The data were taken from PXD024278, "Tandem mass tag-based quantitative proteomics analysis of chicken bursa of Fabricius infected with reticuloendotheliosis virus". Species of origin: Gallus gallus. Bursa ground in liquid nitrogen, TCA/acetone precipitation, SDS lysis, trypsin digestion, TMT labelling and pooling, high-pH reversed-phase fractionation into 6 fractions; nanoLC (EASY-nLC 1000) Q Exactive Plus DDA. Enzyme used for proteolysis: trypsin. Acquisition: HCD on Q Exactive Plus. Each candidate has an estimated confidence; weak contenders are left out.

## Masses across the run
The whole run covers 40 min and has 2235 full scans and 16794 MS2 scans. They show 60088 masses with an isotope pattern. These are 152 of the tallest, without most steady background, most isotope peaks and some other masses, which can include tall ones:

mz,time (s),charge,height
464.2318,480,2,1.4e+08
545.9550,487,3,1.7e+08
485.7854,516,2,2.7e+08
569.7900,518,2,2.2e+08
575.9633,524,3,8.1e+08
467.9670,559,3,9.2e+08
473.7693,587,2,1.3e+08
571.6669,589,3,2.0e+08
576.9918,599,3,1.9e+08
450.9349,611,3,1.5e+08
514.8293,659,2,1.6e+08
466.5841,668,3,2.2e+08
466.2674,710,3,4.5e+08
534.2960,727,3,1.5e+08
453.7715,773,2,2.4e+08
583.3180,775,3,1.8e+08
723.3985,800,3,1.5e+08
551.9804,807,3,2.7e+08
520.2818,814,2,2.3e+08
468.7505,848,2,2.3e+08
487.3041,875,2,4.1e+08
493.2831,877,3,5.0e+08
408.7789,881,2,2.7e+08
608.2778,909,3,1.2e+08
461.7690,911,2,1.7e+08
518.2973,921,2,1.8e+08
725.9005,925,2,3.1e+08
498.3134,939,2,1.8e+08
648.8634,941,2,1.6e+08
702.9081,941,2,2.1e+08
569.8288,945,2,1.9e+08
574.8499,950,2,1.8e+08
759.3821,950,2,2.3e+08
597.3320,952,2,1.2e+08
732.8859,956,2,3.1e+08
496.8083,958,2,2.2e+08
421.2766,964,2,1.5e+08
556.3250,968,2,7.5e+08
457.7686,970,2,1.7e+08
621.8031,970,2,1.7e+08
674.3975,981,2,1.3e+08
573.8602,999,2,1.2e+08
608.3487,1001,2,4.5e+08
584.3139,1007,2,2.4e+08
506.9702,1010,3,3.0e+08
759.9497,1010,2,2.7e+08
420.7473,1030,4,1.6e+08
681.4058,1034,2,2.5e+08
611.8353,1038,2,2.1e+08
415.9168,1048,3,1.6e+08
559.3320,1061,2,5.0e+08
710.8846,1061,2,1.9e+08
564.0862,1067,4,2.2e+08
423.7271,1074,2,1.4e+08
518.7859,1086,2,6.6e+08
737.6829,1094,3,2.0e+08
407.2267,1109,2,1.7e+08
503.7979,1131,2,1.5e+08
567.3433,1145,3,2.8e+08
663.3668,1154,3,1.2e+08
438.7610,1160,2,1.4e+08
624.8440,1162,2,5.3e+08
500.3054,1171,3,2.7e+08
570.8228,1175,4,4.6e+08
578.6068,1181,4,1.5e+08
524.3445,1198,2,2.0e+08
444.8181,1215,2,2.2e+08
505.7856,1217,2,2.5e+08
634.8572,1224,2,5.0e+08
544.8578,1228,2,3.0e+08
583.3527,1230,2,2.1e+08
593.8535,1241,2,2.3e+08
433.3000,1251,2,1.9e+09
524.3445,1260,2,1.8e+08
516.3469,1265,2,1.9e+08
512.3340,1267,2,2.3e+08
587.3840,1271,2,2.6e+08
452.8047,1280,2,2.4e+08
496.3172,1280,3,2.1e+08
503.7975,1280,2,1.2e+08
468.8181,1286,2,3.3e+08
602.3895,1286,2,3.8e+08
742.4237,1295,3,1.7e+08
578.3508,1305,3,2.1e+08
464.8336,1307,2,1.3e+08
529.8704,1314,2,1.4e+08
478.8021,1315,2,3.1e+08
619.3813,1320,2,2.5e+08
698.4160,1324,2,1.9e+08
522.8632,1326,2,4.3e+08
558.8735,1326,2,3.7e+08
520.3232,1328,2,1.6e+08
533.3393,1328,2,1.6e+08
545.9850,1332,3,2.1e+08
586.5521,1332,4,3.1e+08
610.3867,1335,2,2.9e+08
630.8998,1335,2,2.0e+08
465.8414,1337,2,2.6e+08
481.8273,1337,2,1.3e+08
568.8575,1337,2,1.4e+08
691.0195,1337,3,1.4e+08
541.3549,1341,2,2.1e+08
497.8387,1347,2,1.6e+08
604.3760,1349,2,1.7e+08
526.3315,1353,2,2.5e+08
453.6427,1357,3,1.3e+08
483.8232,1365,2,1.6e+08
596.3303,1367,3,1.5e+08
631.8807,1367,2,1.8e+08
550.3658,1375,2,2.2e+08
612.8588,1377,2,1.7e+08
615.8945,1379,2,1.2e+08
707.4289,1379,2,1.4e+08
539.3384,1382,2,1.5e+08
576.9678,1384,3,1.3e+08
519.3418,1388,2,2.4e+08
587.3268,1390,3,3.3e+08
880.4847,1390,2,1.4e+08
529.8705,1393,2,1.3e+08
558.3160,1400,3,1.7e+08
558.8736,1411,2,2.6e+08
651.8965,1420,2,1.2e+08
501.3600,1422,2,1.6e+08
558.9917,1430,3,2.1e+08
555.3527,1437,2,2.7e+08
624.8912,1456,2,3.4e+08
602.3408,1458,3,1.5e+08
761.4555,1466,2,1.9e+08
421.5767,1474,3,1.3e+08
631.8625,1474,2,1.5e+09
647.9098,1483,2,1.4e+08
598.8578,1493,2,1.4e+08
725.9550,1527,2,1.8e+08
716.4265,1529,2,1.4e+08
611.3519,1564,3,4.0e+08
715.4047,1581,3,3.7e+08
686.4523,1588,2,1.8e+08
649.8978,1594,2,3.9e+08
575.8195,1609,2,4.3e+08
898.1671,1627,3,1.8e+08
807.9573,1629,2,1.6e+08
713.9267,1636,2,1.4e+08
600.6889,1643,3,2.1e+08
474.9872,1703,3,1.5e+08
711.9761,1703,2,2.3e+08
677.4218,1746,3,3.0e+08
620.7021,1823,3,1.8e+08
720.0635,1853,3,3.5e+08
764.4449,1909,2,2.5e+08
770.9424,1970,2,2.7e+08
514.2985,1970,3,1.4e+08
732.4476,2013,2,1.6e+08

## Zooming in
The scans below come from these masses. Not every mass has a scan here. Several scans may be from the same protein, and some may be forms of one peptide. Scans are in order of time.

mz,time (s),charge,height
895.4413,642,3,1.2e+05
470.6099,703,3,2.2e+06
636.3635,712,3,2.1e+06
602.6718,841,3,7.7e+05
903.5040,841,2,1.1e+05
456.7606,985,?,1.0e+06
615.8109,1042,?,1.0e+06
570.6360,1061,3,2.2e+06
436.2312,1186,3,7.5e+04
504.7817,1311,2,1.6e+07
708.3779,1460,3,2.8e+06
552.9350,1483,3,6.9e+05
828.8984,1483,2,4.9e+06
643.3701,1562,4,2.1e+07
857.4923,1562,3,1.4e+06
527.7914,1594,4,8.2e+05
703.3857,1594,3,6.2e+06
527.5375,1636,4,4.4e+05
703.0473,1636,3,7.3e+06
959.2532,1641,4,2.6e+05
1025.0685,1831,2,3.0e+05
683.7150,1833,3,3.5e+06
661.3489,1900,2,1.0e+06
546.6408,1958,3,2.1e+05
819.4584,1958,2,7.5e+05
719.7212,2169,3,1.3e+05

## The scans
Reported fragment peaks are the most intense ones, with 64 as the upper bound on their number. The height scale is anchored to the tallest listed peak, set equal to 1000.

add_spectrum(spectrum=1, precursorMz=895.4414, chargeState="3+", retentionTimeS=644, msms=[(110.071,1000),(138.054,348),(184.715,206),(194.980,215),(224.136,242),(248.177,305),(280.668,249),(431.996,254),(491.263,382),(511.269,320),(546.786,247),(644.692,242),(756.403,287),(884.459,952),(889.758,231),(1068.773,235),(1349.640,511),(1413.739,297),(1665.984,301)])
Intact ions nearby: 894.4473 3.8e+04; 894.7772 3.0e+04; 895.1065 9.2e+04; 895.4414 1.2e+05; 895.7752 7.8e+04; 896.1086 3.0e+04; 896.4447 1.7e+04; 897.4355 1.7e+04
Interpreted peaks:
110.07	imm. H
491.26	b3
511.27	b8²⁺
546.79	b9²⁺
756.40	b6
884.46	b7
1349.64	y14
Interpretation: [TMT6plex]-SSSPPAQHANQGAAMTSSSQVSAPR at M+1
Confidence: 90%

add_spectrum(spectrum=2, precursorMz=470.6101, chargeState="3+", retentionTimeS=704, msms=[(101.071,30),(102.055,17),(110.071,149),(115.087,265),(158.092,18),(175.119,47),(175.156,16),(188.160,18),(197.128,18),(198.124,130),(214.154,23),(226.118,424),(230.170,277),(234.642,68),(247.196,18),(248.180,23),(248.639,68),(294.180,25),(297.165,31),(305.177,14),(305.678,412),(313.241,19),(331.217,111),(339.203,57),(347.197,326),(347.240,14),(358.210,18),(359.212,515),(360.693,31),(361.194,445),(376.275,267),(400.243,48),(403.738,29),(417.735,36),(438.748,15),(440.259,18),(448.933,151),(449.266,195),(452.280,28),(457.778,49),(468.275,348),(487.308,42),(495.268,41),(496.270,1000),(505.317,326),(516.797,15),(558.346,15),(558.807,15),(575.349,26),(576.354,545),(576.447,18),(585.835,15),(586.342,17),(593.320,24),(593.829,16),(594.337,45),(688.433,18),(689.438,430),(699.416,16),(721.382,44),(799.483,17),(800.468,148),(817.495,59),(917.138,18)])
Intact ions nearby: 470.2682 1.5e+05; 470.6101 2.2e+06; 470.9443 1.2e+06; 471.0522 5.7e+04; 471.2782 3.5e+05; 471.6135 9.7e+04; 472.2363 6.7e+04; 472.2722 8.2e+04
Interpreted peaks:
101.07	imm. Q
102.06	imm. E
110.07	imm. H
198.12	internal PQ-CO
226.12	internal PQ
230.17	tag ion
248.64	b2²⁺
297.17	b3²⁺
331.22	a1
339.20	internal PQL
359.21	b1
361.19	b4²⁺
376.28	y1
400.24	y5-H2O²⁺
417.74	b5²⁺
449.27	y6-NH3²⁺
457.78	y6²⁺
468.28	a2
487.31	y2-H2O
496.27	b2
505.32	y2
558.35	y3-H2O
576.35	y3
593.32	b3
689.44	y4
721.38	b4
799.48	y5-H2O
800.47	y5-NH3
817.50	y5
Interpretation: [TMT6plex]-EHPQLAEK[TMT6plex]
Confidence: 99%

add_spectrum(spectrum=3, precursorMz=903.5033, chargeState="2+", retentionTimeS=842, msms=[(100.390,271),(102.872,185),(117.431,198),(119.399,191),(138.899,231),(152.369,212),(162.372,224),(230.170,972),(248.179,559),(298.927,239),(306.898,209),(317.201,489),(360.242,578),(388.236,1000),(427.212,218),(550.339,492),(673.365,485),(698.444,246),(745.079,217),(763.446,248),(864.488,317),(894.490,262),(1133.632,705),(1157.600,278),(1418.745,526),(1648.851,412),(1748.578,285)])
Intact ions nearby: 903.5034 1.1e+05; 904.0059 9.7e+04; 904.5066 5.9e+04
Interpreted peaks:
230.17	tag ion
317.20	b1
360.24	a2
388.24	b2
550.34	y3
673.37	b5
763.45	y5
864.49	y6
894.49	precursor-H2O²⁺
1133.63	y9
1157.60	b10
1418.75	y12
Interpretation: [TMT6plex]-SAPTSPTATNVSSK[TMT6plex]
Confidence: 99%

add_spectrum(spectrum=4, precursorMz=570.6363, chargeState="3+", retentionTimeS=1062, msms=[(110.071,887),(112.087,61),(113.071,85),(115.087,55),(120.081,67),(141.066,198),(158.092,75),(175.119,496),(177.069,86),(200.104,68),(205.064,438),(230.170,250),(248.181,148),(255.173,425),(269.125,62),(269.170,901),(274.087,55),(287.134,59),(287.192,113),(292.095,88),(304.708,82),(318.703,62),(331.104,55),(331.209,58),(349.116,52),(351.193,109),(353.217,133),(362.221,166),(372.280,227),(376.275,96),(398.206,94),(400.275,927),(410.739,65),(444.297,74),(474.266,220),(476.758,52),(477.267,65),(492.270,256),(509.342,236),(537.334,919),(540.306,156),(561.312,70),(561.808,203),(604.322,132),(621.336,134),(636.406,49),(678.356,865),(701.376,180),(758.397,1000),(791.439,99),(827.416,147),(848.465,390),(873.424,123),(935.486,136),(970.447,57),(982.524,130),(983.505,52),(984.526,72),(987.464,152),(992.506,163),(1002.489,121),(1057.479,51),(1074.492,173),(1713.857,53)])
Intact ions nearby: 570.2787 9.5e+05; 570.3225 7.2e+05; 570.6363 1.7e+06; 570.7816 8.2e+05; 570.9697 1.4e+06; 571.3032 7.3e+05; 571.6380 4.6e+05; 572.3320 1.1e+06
Interpreted peaks:
110.07	imm. H
112.09	imm. R-NH3
158.09	y1-NH3
175.12	y1
230.17	tag ion
269.17	b3²⁺
287.19	b1
318.70	b4²⁺
331.21	y3
351.19	y6²⁺
353.22	b5-H2O²⁺
362.22	b5²⁺
372.28	a2
400.28	b2
444.30	y4
476.76	b7²⁺
509.34	a3
537.33	b3
604.32	y5
636.41	b4
701.38	y6
758.40	y7
873.42	y8
935.49	b7-NH3
970.45	y9-NH3
987.46	y9
992.51	b8-NH3
1057.48	y10-NH3
1074.49	y10
Interpretation: [TMT6plex]-GLHVSNN[Deamidated]GPC[Carbamidomethyl]LGVR
Confidence: 99%

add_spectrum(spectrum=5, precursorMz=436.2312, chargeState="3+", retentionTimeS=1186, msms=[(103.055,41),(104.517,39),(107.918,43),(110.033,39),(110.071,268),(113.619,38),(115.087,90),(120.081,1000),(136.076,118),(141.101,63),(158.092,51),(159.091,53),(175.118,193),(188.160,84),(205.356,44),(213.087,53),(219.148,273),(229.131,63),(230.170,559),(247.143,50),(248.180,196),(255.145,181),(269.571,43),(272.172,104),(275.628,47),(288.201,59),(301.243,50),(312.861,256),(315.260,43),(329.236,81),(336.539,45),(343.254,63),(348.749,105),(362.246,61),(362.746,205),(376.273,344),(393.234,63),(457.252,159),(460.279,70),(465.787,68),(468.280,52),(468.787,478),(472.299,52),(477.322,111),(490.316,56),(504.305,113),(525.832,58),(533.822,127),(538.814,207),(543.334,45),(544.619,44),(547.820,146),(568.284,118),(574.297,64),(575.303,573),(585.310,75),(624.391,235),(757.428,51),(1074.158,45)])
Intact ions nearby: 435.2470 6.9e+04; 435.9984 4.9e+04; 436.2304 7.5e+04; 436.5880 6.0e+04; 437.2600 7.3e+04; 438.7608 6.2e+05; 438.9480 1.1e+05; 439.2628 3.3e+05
Interpreted peaks:
120.08	imm. F
158.09	y1-NH3
175.12	y1
229.13	y4²⁺
230.17	tag ion
255.15	y2-NH3
272.17	y2
301.24	a1
329.24	b1
457.25	y4
460.28	b2
568.28	y5-NH3
575.30	b3
585.31	y5
Interpretation: [TMT6plex]-VMDFQANPR
Confidence: 95%

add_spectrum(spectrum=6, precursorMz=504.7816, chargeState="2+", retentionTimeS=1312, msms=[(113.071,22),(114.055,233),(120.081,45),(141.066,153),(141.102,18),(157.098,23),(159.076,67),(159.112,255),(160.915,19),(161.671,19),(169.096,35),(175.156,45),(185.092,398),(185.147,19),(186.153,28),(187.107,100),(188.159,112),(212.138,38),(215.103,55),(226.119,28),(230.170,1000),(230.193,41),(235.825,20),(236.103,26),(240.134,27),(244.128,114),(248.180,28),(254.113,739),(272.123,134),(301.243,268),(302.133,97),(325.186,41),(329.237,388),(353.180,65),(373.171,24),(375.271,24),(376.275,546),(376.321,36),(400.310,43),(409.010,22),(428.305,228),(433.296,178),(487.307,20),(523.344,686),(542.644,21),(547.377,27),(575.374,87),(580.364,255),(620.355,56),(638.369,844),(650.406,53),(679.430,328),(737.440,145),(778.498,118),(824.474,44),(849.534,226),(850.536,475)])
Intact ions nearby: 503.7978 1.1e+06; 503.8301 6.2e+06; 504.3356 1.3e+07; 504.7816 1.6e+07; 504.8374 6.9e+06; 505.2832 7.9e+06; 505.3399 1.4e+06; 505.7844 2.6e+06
Interpreted peaks:
114.06	b1
120.08	imm. F
141.07	internal AS-H2O
157.10	a2
159.08	internal AS
159.11	internal SV-CO
169.10	internal SV-H2O
185.09	b2
187.11	internal SV
215.10	internal VD
230.17	tag ion
244.13	a3
254.11	b3-H2O
272.12	b3
302.13	internal SVD
353.18	b4-H2O
373.17	internal ASVD
376.28	y1
523.34	y2
620.36	y3-H2O
638.37	y3
737.44	y4
824.47	y5
Interpretation: [Acetyl]-AASVDFK[TMT6plex]
Confidence: 99%

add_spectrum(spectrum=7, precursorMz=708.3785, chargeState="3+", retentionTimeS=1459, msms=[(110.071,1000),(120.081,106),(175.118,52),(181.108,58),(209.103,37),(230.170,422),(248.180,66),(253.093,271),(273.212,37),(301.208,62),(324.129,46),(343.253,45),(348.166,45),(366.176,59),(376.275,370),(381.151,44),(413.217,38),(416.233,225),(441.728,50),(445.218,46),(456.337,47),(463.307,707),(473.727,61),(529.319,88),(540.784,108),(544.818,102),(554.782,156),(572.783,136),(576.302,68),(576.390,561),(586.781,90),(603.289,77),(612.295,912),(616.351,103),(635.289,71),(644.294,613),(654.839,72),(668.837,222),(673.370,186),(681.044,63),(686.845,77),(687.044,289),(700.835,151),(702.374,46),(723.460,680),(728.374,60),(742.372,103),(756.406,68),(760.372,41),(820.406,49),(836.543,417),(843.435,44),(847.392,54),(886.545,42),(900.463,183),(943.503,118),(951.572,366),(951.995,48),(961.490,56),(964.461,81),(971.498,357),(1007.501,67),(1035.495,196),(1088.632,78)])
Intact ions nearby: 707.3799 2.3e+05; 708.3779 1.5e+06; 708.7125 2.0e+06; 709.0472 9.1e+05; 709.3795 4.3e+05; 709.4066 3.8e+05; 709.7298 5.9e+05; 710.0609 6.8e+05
Interpreted peaks:
110.07	imm. H
120.08	imm. F
181.11	internal AH-CO
209.10	internal AH
230.17	tag ion
253.09	internal HD
273.21	a1
301.21	b1
324.13	internal AHD
366.18	internal HDL
376.28	y1
381.15	internal GAHD
416.23	b2
463.31	y2
529.32	b3
544.82	y7²⁺
576.39	y3
586.78	b10²⁺
616.35	b4
635.29	b11-H2O²⁺
644.29	b11²⁺
673.37	b5
687.04	precursor-CH4SO³⁺
700.84	b12²⁺
702.37	precursor-H2O³⁺
723.46	y4
756.41	b6-CH4SO
820.41	b6
836.54	y5
843.44	b7-CH4SO
900.46	b8-CH4SO
951.57	y6
964.46	b8
971.50	b9-CH4SO
1007.50	a9
1035.50	b9
1088.63	y7
Interpretation: [TMT6plex]-ADLSGM[Oxidation]SGAHDLFLSK[TMT6plex]
Confidence: 99%

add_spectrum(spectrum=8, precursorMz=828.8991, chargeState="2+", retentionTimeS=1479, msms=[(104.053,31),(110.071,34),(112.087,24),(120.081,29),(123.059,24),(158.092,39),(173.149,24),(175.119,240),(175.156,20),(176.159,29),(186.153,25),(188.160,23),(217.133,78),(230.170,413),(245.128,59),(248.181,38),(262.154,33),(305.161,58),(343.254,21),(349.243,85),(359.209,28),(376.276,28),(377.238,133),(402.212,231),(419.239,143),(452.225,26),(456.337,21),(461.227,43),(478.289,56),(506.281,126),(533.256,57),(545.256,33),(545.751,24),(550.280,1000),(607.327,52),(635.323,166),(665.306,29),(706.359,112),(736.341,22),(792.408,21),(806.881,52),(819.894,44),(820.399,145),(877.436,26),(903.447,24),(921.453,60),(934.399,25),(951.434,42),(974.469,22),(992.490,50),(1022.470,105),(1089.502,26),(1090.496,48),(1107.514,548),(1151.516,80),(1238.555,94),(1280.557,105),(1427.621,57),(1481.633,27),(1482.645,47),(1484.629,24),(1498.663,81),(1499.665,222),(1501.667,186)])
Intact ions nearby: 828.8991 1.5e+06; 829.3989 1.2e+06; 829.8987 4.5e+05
Interpreted peaks:
104.05	imm. M
112.09	imm. R-NH3
120.08	imm. F
158.09	y1-NH3
175.12	y1
217.13	internal PF-CO
230.17	tag ion
245.13	internal PF
305.16	y2-NH3
349.24	a1
377.24	b1
402.21	y3-NH3
419.24	y3
478.29	a2
506.28	b2
533.26	y4-NH3
550.28	y4
607.33	a3
635.32	b3
665.31	y5
706.36	b4
736.34	y6
792.41	a5
819.89	precursor-H2O²⁺
820.40	b5
903.45	b6-H2O
921.45	b6
934.40	y8-NH3
951.43	y8
974.47	b7-H2O
992.49	b7
1022.47	y9
1089.50	b8-H2O
1090.50	b8-NH3
1107.51	b8
1151.52	y10
1238.56	b9
1280.56	y11
Interpretation: [TMT6plex]-FEEANTADMPFR
Confidence: 99%

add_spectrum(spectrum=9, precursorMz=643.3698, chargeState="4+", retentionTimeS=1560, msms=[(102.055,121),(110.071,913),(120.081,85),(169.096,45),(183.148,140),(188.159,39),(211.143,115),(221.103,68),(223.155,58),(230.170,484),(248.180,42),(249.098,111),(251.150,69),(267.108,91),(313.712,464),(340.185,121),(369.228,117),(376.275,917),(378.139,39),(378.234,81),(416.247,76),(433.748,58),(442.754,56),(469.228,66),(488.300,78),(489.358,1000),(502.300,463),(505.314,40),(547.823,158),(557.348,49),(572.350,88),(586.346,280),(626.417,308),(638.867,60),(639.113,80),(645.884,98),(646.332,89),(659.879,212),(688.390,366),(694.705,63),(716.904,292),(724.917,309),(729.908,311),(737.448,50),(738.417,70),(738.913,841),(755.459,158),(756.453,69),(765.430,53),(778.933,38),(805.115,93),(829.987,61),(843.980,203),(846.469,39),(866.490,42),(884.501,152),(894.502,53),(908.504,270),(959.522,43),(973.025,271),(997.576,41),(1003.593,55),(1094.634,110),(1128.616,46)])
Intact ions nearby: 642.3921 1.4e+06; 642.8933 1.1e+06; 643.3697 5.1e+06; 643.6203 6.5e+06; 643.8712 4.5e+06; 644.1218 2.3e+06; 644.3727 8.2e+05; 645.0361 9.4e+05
Interpreted peaks:
102.06	imm. E
110.07	imm. H
120.08	imm. F
169.10	internal PA
183.15	internal PL-CO
211.14	internal PL
223.16	internal HL-CO
230.17	tag ion
249.10	internal EH-H2O
251.15	internal HL
267.11	internal EH
313.71	y3²⁺
340.19	internal PLE
369.23	y4-H2O²⁺
376.28	y1
378.23	y4²⁺
416.25	b1
433.75	y5-H2O²⁺
442.75	y5²⁺
469.23	internal PLEE
489.36	y2
502.30	b4²⁺
547.82	y7²⁺
586.35	b6²⁺
626.42	y3
638.87	precursor-H2O⁴⁺
639.11	precursor-NH3⁴⁺
646.33	b3
659.88	b7²⁺
688.39	b8²⁺
694.71	b14³⁺
729.91	b9-H2O²⁺
737.45	y4-H2O
738.91	b9²⁺
755.46	y4
778.93	b10-NH3²⁺
843.98	b11²⁺
866.49	y5-H2O
884.50	y5
908.50	b12²⁺
973.03	b13²⁺
997.58	y6
1003.59	b4
1094.63	y7
Interpretation: [TMT6plex]-WTEK[TMT6plex]PAFGTPLEEHLK[TMT6plex]
Confidence: 99%

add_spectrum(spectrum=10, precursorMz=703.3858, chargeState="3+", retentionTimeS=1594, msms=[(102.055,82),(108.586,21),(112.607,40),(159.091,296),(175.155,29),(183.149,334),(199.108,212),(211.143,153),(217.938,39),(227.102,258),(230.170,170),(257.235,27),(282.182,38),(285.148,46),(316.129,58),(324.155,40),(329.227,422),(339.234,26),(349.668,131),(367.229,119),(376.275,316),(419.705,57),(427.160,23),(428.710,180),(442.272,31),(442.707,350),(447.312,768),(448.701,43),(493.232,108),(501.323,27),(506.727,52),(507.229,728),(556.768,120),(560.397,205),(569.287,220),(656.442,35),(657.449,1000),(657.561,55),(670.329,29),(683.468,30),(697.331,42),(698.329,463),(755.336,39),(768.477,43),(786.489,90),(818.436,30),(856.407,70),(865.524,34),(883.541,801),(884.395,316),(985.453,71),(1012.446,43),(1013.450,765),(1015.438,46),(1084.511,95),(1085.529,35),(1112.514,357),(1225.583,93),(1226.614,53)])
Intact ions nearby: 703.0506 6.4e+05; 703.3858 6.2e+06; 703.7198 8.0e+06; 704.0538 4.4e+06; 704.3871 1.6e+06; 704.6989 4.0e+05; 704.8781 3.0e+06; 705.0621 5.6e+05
Interpreted peaks:
102.06	imm. E
159.09	imm. W
183.15	internal IP-CO
199.11	internal PE-CO
211.14	internal IP
227.10	internal PE
230.17	tag ion
282.18	internal PIA
285.15	b3²⁺
316.13	internal EW
324.16	internal PEP
329.23	y4²⁺
339.23	a1
349.67	b4²⁺
367.23	b1
376.28	y1
442.27	y6²⁺
442.71	b5²⁺
447.31	y2
507.23	b6²⁺
556.77	b7²⁺
560.40	y3
569.29	b3
657.45	y4
698.33	b4
768.48	y5-H2O
786.49	y5
865.52	y6-H2O
883.54	y6
985.45	a6
1013.45	b6
1112.51	b7
Interpretation: [TMT6plex]-HSDEWEVIPEPIAK[TMT6plex]
Confidence: 99%

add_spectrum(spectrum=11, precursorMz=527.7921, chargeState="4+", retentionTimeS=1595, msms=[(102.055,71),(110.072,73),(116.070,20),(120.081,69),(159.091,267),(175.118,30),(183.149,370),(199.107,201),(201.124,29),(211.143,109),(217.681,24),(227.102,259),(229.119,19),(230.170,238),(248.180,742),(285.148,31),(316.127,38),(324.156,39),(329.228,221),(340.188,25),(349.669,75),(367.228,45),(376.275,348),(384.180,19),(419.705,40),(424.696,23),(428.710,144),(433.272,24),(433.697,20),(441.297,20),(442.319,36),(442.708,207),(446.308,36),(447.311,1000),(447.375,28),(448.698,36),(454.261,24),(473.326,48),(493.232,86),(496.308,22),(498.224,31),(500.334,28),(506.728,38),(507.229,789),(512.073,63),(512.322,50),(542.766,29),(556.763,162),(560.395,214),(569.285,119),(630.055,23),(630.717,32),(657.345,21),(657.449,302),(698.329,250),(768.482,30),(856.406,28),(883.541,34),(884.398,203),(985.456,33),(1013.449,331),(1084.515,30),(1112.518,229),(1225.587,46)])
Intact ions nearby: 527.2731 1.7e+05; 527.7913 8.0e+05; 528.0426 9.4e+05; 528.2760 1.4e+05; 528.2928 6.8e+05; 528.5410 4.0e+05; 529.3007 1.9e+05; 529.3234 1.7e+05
Same neutral mass as scan 10, at another charge and at about the same time. Shared peaks include scan 10's b7, b7²⁺, y1, y2, y3, y4, y4²⁺ and y6.
Interpreted peaks:
102.06	imm. E
110.07	imm. H
159.09	imm. W
183.15	internal IP-CO
199.11	internal PE-CO
201.12	internal EV-CO
211.14	internal IP
227.10	internal PE
229.12	internal EV
230.17	tag ion
285.15	b3²⁺
316.13	internal EW
324.16	internal PEP
329.23	y4²⁺
340.19	internal IPE
349.67	b4²⁺
367.23	b1
376.28	y1
433.27	y6-H2O²⁺
433.70	b5-H2O²⁺
442.71	b5²⁺
447.31	y2
454.26	b2
498.22	b6-H2O²⁺
507.23	b6²⁺
556.76	b7²⁺
560.40	y3
569.29	b3
657.45	y4
698.33	b4
768.48	y5-H2O
883.54	y6
985.46	a6
1013.45	b6
1112.52	b7
Interpretation: [TMT6plex]-HSDEWEVIPEPIAK[TMT6plex]
Confidence: 99%

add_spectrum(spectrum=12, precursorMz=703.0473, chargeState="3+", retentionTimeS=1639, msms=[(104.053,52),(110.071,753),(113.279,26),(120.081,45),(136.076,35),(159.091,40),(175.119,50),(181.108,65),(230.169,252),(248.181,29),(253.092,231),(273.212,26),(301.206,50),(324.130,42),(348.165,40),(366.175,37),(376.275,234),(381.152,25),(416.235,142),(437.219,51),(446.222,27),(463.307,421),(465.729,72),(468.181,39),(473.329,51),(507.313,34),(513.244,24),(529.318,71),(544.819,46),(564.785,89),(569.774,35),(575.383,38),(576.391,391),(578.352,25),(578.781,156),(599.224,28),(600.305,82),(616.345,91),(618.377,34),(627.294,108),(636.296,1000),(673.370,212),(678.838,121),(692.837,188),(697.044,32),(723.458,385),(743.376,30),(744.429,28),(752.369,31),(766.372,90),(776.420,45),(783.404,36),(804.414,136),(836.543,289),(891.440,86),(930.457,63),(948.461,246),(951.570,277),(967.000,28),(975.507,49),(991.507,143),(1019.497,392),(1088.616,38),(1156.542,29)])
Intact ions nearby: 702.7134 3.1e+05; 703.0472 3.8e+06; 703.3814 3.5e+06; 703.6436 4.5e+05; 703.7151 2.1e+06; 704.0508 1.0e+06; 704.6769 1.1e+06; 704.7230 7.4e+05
Relative to scan 7, this peptide measures about 15.99 Da lighter. Shared peaks include that scan's y1, y2, y3, y4, y5, y6, y7 and y7²⁺. Shifted by that mass, divided by the ion's charge: that scan's b6 to 804.41, b8 to 948.46, b9 to 1019.50, b10²⁺ to 578.78, b11²⁺ to 636.30.
Interpreted peaks:
104.05	imm. M
110.07	imm. H
120.08	imm. F
230.17	tag ion
253.09	internal HD
273.21	a1
301.21	b1
324.13	internal AHD
366.18	internal HDL
376.28	y1
381.15	internal GAHD
416.24	b2
463.31	y2
513.24	internal HDLF
529.32	b3
544.82	y7²⁺
569.77	b10-H2O²⁺
576.39	y3
578.78	b10²⁺
616.35	b4
627.29	b11-H2O²⁺
636.30	b11²⁺
673.37	b5
692.84	b12²⁺
697.04	precursor-H2O³⁺
723.46	y4
766.37	b13²⁺
776.42	a6
804.41	b6
836.54	y5
891.44	b7
930.46	b8-H2O
948.46	b8
951.57	y6
991.51	a9
1019.50	b9
1088.62	y7
Interpretation: [TMT6plex]-ADLSGMSGAHDLFLSK[TMT6plex]
Confidence: 99%

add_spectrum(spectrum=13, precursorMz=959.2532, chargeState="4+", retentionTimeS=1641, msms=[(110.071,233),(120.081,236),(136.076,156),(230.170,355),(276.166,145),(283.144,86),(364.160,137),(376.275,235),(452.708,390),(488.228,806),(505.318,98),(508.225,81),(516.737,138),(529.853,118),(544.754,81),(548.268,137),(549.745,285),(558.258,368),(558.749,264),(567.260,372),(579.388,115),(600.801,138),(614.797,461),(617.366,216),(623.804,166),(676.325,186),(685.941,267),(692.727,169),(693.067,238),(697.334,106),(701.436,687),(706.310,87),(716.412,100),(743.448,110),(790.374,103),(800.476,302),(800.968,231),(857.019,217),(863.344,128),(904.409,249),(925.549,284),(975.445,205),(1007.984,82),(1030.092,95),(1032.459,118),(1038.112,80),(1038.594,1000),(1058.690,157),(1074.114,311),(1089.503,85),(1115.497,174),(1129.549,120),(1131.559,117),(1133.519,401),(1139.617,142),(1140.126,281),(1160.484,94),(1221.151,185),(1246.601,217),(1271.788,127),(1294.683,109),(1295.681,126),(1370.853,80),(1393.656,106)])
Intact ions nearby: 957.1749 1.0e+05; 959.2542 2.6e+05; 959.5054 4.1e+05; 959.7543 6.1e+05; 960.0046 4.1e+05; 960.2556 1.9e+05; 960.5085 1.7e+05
Interpreted peaks:
110.07	imm. H
120.08	imm. F
136.08	imm. Y
230.17	tag ion
364.16	internal PEH
376.28	y1
505.32	y2
529.85	y5²⁺
548.27	b3
579.39	y6²⁺
617.37	y12³⁺
676.33	b4
685.94	y8²⁺
692.73	y14³⁺
693.07	y14³⁺ M+1
701.44	y4
706.31	internal PEHLND
716.41	y15³⁺
743.45	y9²⁺
790.37	b5
800.48	y10²⁺
857.02	y11²⁺
904.41	b6
925.55	y12²⁺
975.45	b7
1030.09	y14-NH3²⁺
1032.46	b8
1038.59	y14²⁺
1058.69	y5
1074.11	y15²⁺
1115.50	b9-H2O
1133.52	b9
1139.62	y16²⁺
1140.13	y16²⁺ M+1
1221.15	y17²⁺
1246.60	b10
1271.79	y7
1294.68	y18²⁺
1370.85	y8
1393.66	b11
Interpretation: [TMT6plex]-SAC[Carbamidomethyl]QNNAGTLFYMAPEHLNDVNVK[TMT6plex]PVEK[TMT6plex]
Confidence: 99%

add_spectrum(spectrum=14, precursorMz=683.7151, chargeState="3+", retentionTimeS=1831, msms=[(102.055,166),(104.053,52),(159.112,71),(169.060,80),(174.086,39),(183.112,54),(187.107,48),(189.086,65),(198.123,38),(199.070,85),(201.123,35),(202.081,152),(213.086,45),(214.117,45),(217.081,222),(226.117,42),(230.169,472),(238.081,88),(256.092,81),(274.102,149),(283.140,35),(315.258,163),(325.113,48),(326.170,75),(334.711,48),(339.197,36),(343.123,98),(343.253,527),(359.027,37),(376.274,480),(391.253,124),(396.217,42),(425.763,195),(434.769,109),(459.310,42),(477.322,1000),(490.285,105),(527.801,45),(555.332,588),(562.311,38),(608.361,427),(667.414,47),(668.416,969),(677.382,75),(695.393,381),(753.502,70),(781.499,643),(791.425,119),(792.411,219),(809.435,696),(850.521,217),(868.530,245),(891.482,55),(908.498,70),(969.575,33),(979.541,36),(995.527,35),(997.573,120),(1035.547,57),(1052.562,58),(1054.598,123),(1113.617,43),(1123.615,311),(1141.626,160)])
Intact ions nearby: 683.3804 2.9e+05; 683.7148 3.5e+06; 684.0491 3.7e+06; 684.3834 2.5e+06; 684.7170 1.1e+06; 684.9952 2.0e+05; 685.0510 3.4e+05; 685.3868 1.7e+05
Interpreted peaks:
102.06	imm. E
104.05	imm. M
159.11	internal SV-CO
174.09	internal NS-CO
183.11	internal LS-H2O
187.11	internal SV
189.09	internal SE-CO
199.07	internal SE-H2O
201.12	internal LS
202.08	internal NS
213.09	internal PD
214.12	internal VN
217.08	internal SE
230.17	tag ion
256.09	internal SEG-H2O
274.10	internal SEG
315.26	a1
326.17	internal PDL
339.20	y4-H2O²⁺
343.25	b1
376.27	y1
396.22	y5-H2O²⁺
459.31	y2-H2O
477.32	y2
555.33	b3
608.36	y3
668.42	b4
677.38	y4-H2O
695.39	y4
753.50	a5
781.50	b5
791.43	y5-H2O
792.41	y5-NH3
809.44	y5
850.52	b6-H2O
868.53	b6
891.48	y6-NH3
908.50	y6
969.58	a7
995.53	y7
997.57	b7
1052.56	y8
1054.60	b8
1123.62	b9-H2O
1141.63	b9
Interpretation: [TMT6plex]-IPDLLSEGSVNSMTK[TMT6plex]
Confidence: 99%

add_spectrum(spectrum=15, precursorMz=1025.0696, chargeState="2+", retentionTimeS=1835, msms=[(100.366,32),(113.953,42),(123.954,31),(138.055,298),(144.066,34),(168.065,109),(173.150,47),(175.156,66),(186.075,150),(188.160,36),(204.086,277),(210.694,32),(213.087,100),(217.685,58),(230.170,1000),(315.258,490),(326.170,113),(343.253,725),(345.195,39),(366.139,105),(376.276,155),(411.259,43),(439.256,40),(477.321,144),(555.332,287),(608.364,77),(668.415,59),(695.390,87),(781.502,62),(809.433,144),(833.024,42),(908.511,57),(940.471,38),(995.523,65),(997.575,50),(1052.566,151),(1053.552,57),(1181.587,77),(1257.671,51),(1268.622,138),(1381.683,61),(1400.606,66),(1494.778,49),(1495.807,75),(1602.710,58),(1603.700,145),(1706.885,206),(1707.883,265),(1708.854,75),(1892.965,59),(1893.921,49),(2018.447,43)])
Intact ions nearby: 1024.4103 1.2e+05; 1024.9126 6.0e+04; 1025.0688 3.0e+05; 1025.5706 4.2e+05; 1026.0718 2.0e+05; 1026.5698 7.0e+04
The same neutral mass as scan 14, in a different charge state and at about the same time. The peaks in common include scan 14's y1, y2, y3, y4, y5, y6, y7 and y8.
Interpreted peaks:
213.09	internal PD
230.17	tag ion
315.26	a1
326.17	internal PDL
343.25	b1
376.28	y1
439.26	internal PDLL
477.32	y2
555.33	b3
608.36	y3
668.42	b4
695.39	y4
781.50	b5
809.43	y5
908.51	y6
995.52	y7
997.58	b7
1052.57	y8
1181.59	y9
1268.62	y10
1494.78	y12
1706.89	y14
1707.88	y14 M+1
Interpretation: [TMT6plex]-IPDLLSEGSVNSMTK[TMT6plex]
Confidence: 99%

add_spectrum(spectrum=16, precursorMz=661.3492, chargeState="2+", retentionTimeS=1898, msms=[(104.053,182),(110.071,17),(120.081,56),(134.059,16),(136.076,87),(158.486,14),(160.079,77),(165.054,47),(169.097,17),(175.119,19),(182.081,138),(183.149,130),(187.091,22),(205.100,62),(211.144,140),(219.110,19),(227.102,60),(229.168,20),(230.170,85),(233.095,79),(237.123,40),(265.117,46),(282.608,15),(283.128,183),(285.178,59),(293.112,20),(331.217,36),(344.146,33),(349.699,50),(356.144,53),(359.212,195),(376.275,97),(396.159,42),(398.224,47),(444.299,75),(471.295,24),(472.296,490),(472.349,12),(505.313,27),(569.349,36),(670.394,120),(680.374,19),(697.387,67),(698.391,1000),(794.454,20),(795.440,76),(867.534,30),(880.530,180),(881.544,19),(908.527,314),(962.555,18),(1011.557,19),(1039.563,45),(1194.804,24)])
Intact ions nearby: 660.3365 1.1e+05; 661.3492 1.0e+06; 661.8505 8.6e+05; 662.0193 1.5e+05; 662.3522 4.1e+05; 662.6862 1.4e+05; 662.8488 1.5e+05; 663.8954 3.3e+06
Interpreted peaks:
104.05	imm. M
136.08	imm. Y
182.08	y1
183.15	internal LP-CO
205.10	internal MT-CO
211.14	internal LP
227.10	internal PE
230.17	tag ion
233.10	internal MT
265.12	y2-H2O
283.13	y2
331.22	a1
359.21	b1
396.16	y3-H2O
444.30	a2
472.30	b2
569.35	b3
670.39	a4
680.37	b4-H2O
698.39	b4
795.44	b5
880.53	a6
908.53	b6
1039.56	b7
Interpretation: [TMT6plex]-ELPEPLMTY
Confidence: 99%

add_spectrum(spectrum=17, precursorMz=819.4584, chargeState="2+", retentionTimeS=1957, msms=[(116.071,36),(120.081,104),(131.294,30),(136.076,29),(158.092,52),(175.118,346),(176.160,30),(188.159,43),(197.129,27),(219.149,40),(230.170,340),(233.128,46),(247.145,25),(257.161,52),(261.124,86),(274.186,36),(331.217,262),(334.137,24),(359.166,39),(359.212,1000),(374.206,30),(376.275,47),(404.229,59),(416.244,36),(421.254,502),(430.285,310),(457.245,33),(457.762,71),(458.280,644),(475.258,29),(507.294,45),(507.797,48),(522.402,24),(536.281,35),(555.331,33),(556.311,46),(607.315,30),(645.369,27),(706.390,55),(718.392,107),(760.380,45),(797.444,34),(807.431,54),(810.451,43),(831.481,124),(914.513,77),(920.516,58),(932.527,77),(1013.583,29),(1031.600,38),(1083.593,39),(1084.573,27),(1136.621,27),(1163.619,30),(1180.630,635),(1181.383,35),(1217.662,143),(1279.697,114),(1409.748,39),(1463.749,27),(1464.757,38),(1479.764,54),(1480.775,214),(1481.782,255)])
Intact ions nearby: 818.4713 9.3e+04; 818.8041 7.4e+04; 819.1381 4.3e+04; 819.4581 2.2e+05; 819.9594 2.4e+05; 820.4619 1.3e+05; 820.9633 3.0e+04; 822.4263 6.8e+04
Interpreted peaks:
120.08	imm. F
136.08	imm. Y
158.09	y1-NH3
175.12	y1
197.13	internal VP
219.15	internal FV-CO
230.17	tag ion
233.13	internal PY-CO
247.15	internal FV
257.16	y2-NH3
261.12	internal PY
274.19	y2
331.22	a1
334.14	internal ADF
359.21	b1
374.21	internal PYL
421.25	y3
430.29	a2
458.28	b2
536.28	y4
555.33	b3
607.32	y5
706.39	y6
718.39	b4
807.43	y7
810.45	precursor-H2O²⁺
831.48	b5
914.51	b6-H2O
920.52	y8
932.53	b6
1013.58	b7-H2O
1031.60	b7
1083.59	y9
1163.62	y10-NH3
1180.63	y10
1217.66	b9
1279.70	y11
Interpretation: [TMT6plex]-EVPYLTVADFVR
Confidence: 99%

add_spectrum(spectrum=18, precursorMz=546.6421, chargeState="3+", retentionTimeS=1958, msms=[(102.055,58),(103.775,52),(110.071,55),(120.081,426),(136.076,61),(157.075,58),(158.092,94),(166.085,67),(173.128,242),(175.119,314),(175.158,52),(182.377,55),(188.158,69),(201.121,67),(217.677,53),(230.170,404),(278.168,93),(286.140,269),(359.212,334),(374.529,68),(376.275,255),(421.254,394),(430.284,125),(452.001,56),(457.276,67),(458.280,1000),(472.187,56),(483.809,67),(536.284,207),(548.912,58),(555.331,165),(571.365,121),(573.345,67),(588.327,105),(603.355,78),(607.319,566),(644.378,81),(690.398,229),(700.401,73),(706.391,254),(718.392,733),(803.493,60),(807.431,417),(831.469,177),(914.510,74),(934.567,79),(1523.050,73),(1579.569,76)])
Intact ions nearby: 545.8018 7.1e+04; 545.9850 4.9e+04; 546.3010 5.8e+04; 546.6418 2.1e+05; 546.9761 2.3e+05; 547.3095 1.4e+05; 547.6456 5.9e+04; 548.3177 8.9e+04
The same neutral mass as scan 17, at another charge and at about the same time. The peaks in common include that scan's b4, b5, y1, y3, y4, y5, y6 and y7.
Interpreted peaks:
102.06	imm. E
120.08	imm. F
136.08	imm. Y
158.09	y1-NH3
173.13	internal TV-CO
175.12	y1
201.12	internal TV
230.17	tag ion
286.14	internal VAD
359.21	b1
421.25	y3
430.28	a2
458.28	b2
536.28	y4
555.33	b3
607.32	y5
690.40	a4
706.39	y6
718.39	b4
807.43	y7
831.47	b5
914.51	b6-H2O
Interpretation: [TMT6plex]-EVPYLTVADFVR
Confidence: 99%

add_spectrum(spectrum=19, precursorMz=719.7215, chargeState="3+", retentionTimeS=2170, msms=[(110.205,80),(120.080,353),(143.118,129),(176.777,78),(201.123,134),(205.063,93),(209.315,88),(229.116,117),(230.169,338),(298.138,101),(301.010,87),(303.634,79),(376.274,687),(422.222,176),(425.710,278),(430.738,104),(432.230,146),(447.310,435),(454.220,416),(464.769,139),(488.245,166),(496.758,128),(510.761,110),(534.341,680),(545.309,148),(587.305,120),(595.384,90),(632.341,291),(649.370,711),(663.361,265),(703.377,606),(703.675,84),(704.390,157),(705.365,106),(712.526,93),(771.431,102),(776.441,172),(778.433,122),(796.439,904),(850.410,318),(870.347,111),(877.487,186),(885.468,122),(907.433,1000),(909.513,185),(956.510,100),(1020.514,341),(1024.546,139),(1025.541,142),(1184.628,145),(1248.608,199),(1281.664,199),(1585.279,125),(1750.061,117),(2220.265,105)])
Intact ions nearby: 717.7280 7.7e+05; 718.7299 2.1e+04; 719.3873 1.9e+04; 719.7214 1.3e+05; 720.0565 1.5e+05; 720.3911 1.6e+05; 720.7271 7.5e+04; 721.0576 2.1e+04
Interpreted peaks:
120.08	imm. F
201.12	internal LS
205.06	internal M[Oxidation]G
229.12	internal DL
230.17	tag ion
376.27	y1
432.23	b2
447.31	y2
534.34	y3
545.31	b3
632.34	b4
649.37	y4
703.38	b5
778.43	y5-H2O
796.44	y5
850.41	b6
907.43	b7
909.51	y6
1020.51	b8
1024.55	y7
1025.54	y7 M+1
1184.63	b10-CH4SO
Interpretation: [TMT6plex]-SDLSAM[Oxidation]GLLDIFDSAK[TMT6plex]
Confidence: 99%

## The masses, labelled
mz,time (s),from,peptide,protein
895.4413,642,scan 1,[TMT6plex]-SSSPPAQHANQGAAMTSSSQVSAPR at M+1,ARHGAP17
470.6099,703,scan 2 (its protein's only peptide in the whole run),[TMT6plex]-EHPQLAEK[TMT6plex],TMCO7 (rests on one peptide)
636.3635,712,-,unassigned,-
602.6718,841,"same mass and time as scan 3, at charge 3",[TMT6plex]-SAPTSPTATNVSSK[TMT6plex],PEAK1
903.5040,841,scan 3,[TMT6plex]-SAPTSPTATNVSSK[TMT6plex],PEAK1
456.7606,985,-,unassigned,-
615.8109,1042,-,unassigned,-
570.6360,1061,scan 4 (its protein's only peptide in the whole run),[TMT6plex]-GLHVSNN[Deamidated]GPC[Carbamidomethyl]LGVR,ACSL1 (rests on one peptide)
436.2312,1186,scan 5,[TMT6plex]-VMDFQANPR,ARHGAP17
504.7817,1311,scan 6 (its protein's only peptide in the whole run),[Acetyl]-AASVDFK[TMT6plex],NXT2 (rests on one peptide)
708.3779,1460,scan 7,[TMT6plex]-ADLSGM[Oxidation]SGAHDLFLSK[TMT6plex],SERPINB1
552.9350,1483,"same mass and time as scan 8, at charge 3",[TMT6plex]-FEEANTADMPFR,SERPINB1
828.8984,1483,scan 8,[TMT6plex]-FEEANTADMPFR,SERPINB1
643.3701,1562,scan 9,[TMT6plex]-WTEK[TMT6plex]PAFGTPLEEHLK[TMT6plex],ARHGAP17
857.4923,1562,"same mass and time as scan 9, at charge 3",[TMT6plex]-WTEK[TMT6plex]PAFGTPLEEHLK[TMT6plex],ARHGAP17
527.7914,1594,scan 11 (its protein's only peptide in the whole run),[TMT6plex]-HSDEWEVIPEPIAK[TMT6plex],DCK2 (rests on one peptide)
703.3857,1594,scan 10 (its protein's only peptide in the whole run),[TMT6plex]-HSDEWEVIPEPIAK[TMT6plex],DCK2 (rests on one peptide)
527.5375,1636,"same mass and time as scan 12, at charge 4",[TMT6plex]-ADLSGMSGAHDLFLSK[TMT6plex],SERPINB1
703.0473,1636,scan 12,[TMT6plex]-ADLSGMSGAHDLFLSK[TMT6plex],SERPINB1
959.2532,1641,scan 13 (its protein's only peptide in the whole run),[TMT6plex]-SAC[Carbamidomethyl]QNNAGTLFYMAPEHLNDVNVK[TMT6plex]PVEK[TMT6plex],RIPK1 (rests on one peptide)
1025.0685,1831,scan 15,[TMT6plex]-IPDLLSEGSVNSMTK[TMT6plex],SERPINB1
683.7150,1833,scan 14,[TMT6plex]-IPDLLSEGSVNSMTK[TMT6plex],SERPINB1
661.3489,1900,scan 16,[TMT6plex]-ELPEPLMTY,ARHGAP17
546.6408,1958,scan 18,[TMT6plex]-EVPYLTVADFVR,PEAK1
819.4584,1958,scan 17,[TMT6plex]-EVPYLTVADFVR,PEAK1
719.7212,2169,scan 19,[TMT6plex]-SDLSAM[Oxidation]GLLDIFDSAK[TMT6plex],SERPINB1

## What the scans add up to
- Scans 1, 5, 9 and 16: 4 peptides of Rho GTPase-activating protein 17 (ARHGAP17, A0A8V0Z535). These scans cover residues 245-260, 331-339, 503-511 and 675-699 of its 881 residues.
- Scans 3, 17 and 18: 2 peptides of Inactive tyrosine-protein kinase PEAK1 (PEAK1, A0A8V0ZYR6). These scans cover residues 573-586 and 1506-1517 of its 1787 residues.
- Scans 7, 8, 12, 14, 15 and 19: 4 peptides of Serpin family B member 1 (SERPINB1, A0A8V0YIQ5). These scans cover residues 144-158, 175-186 and 286-317 of its 378 residues.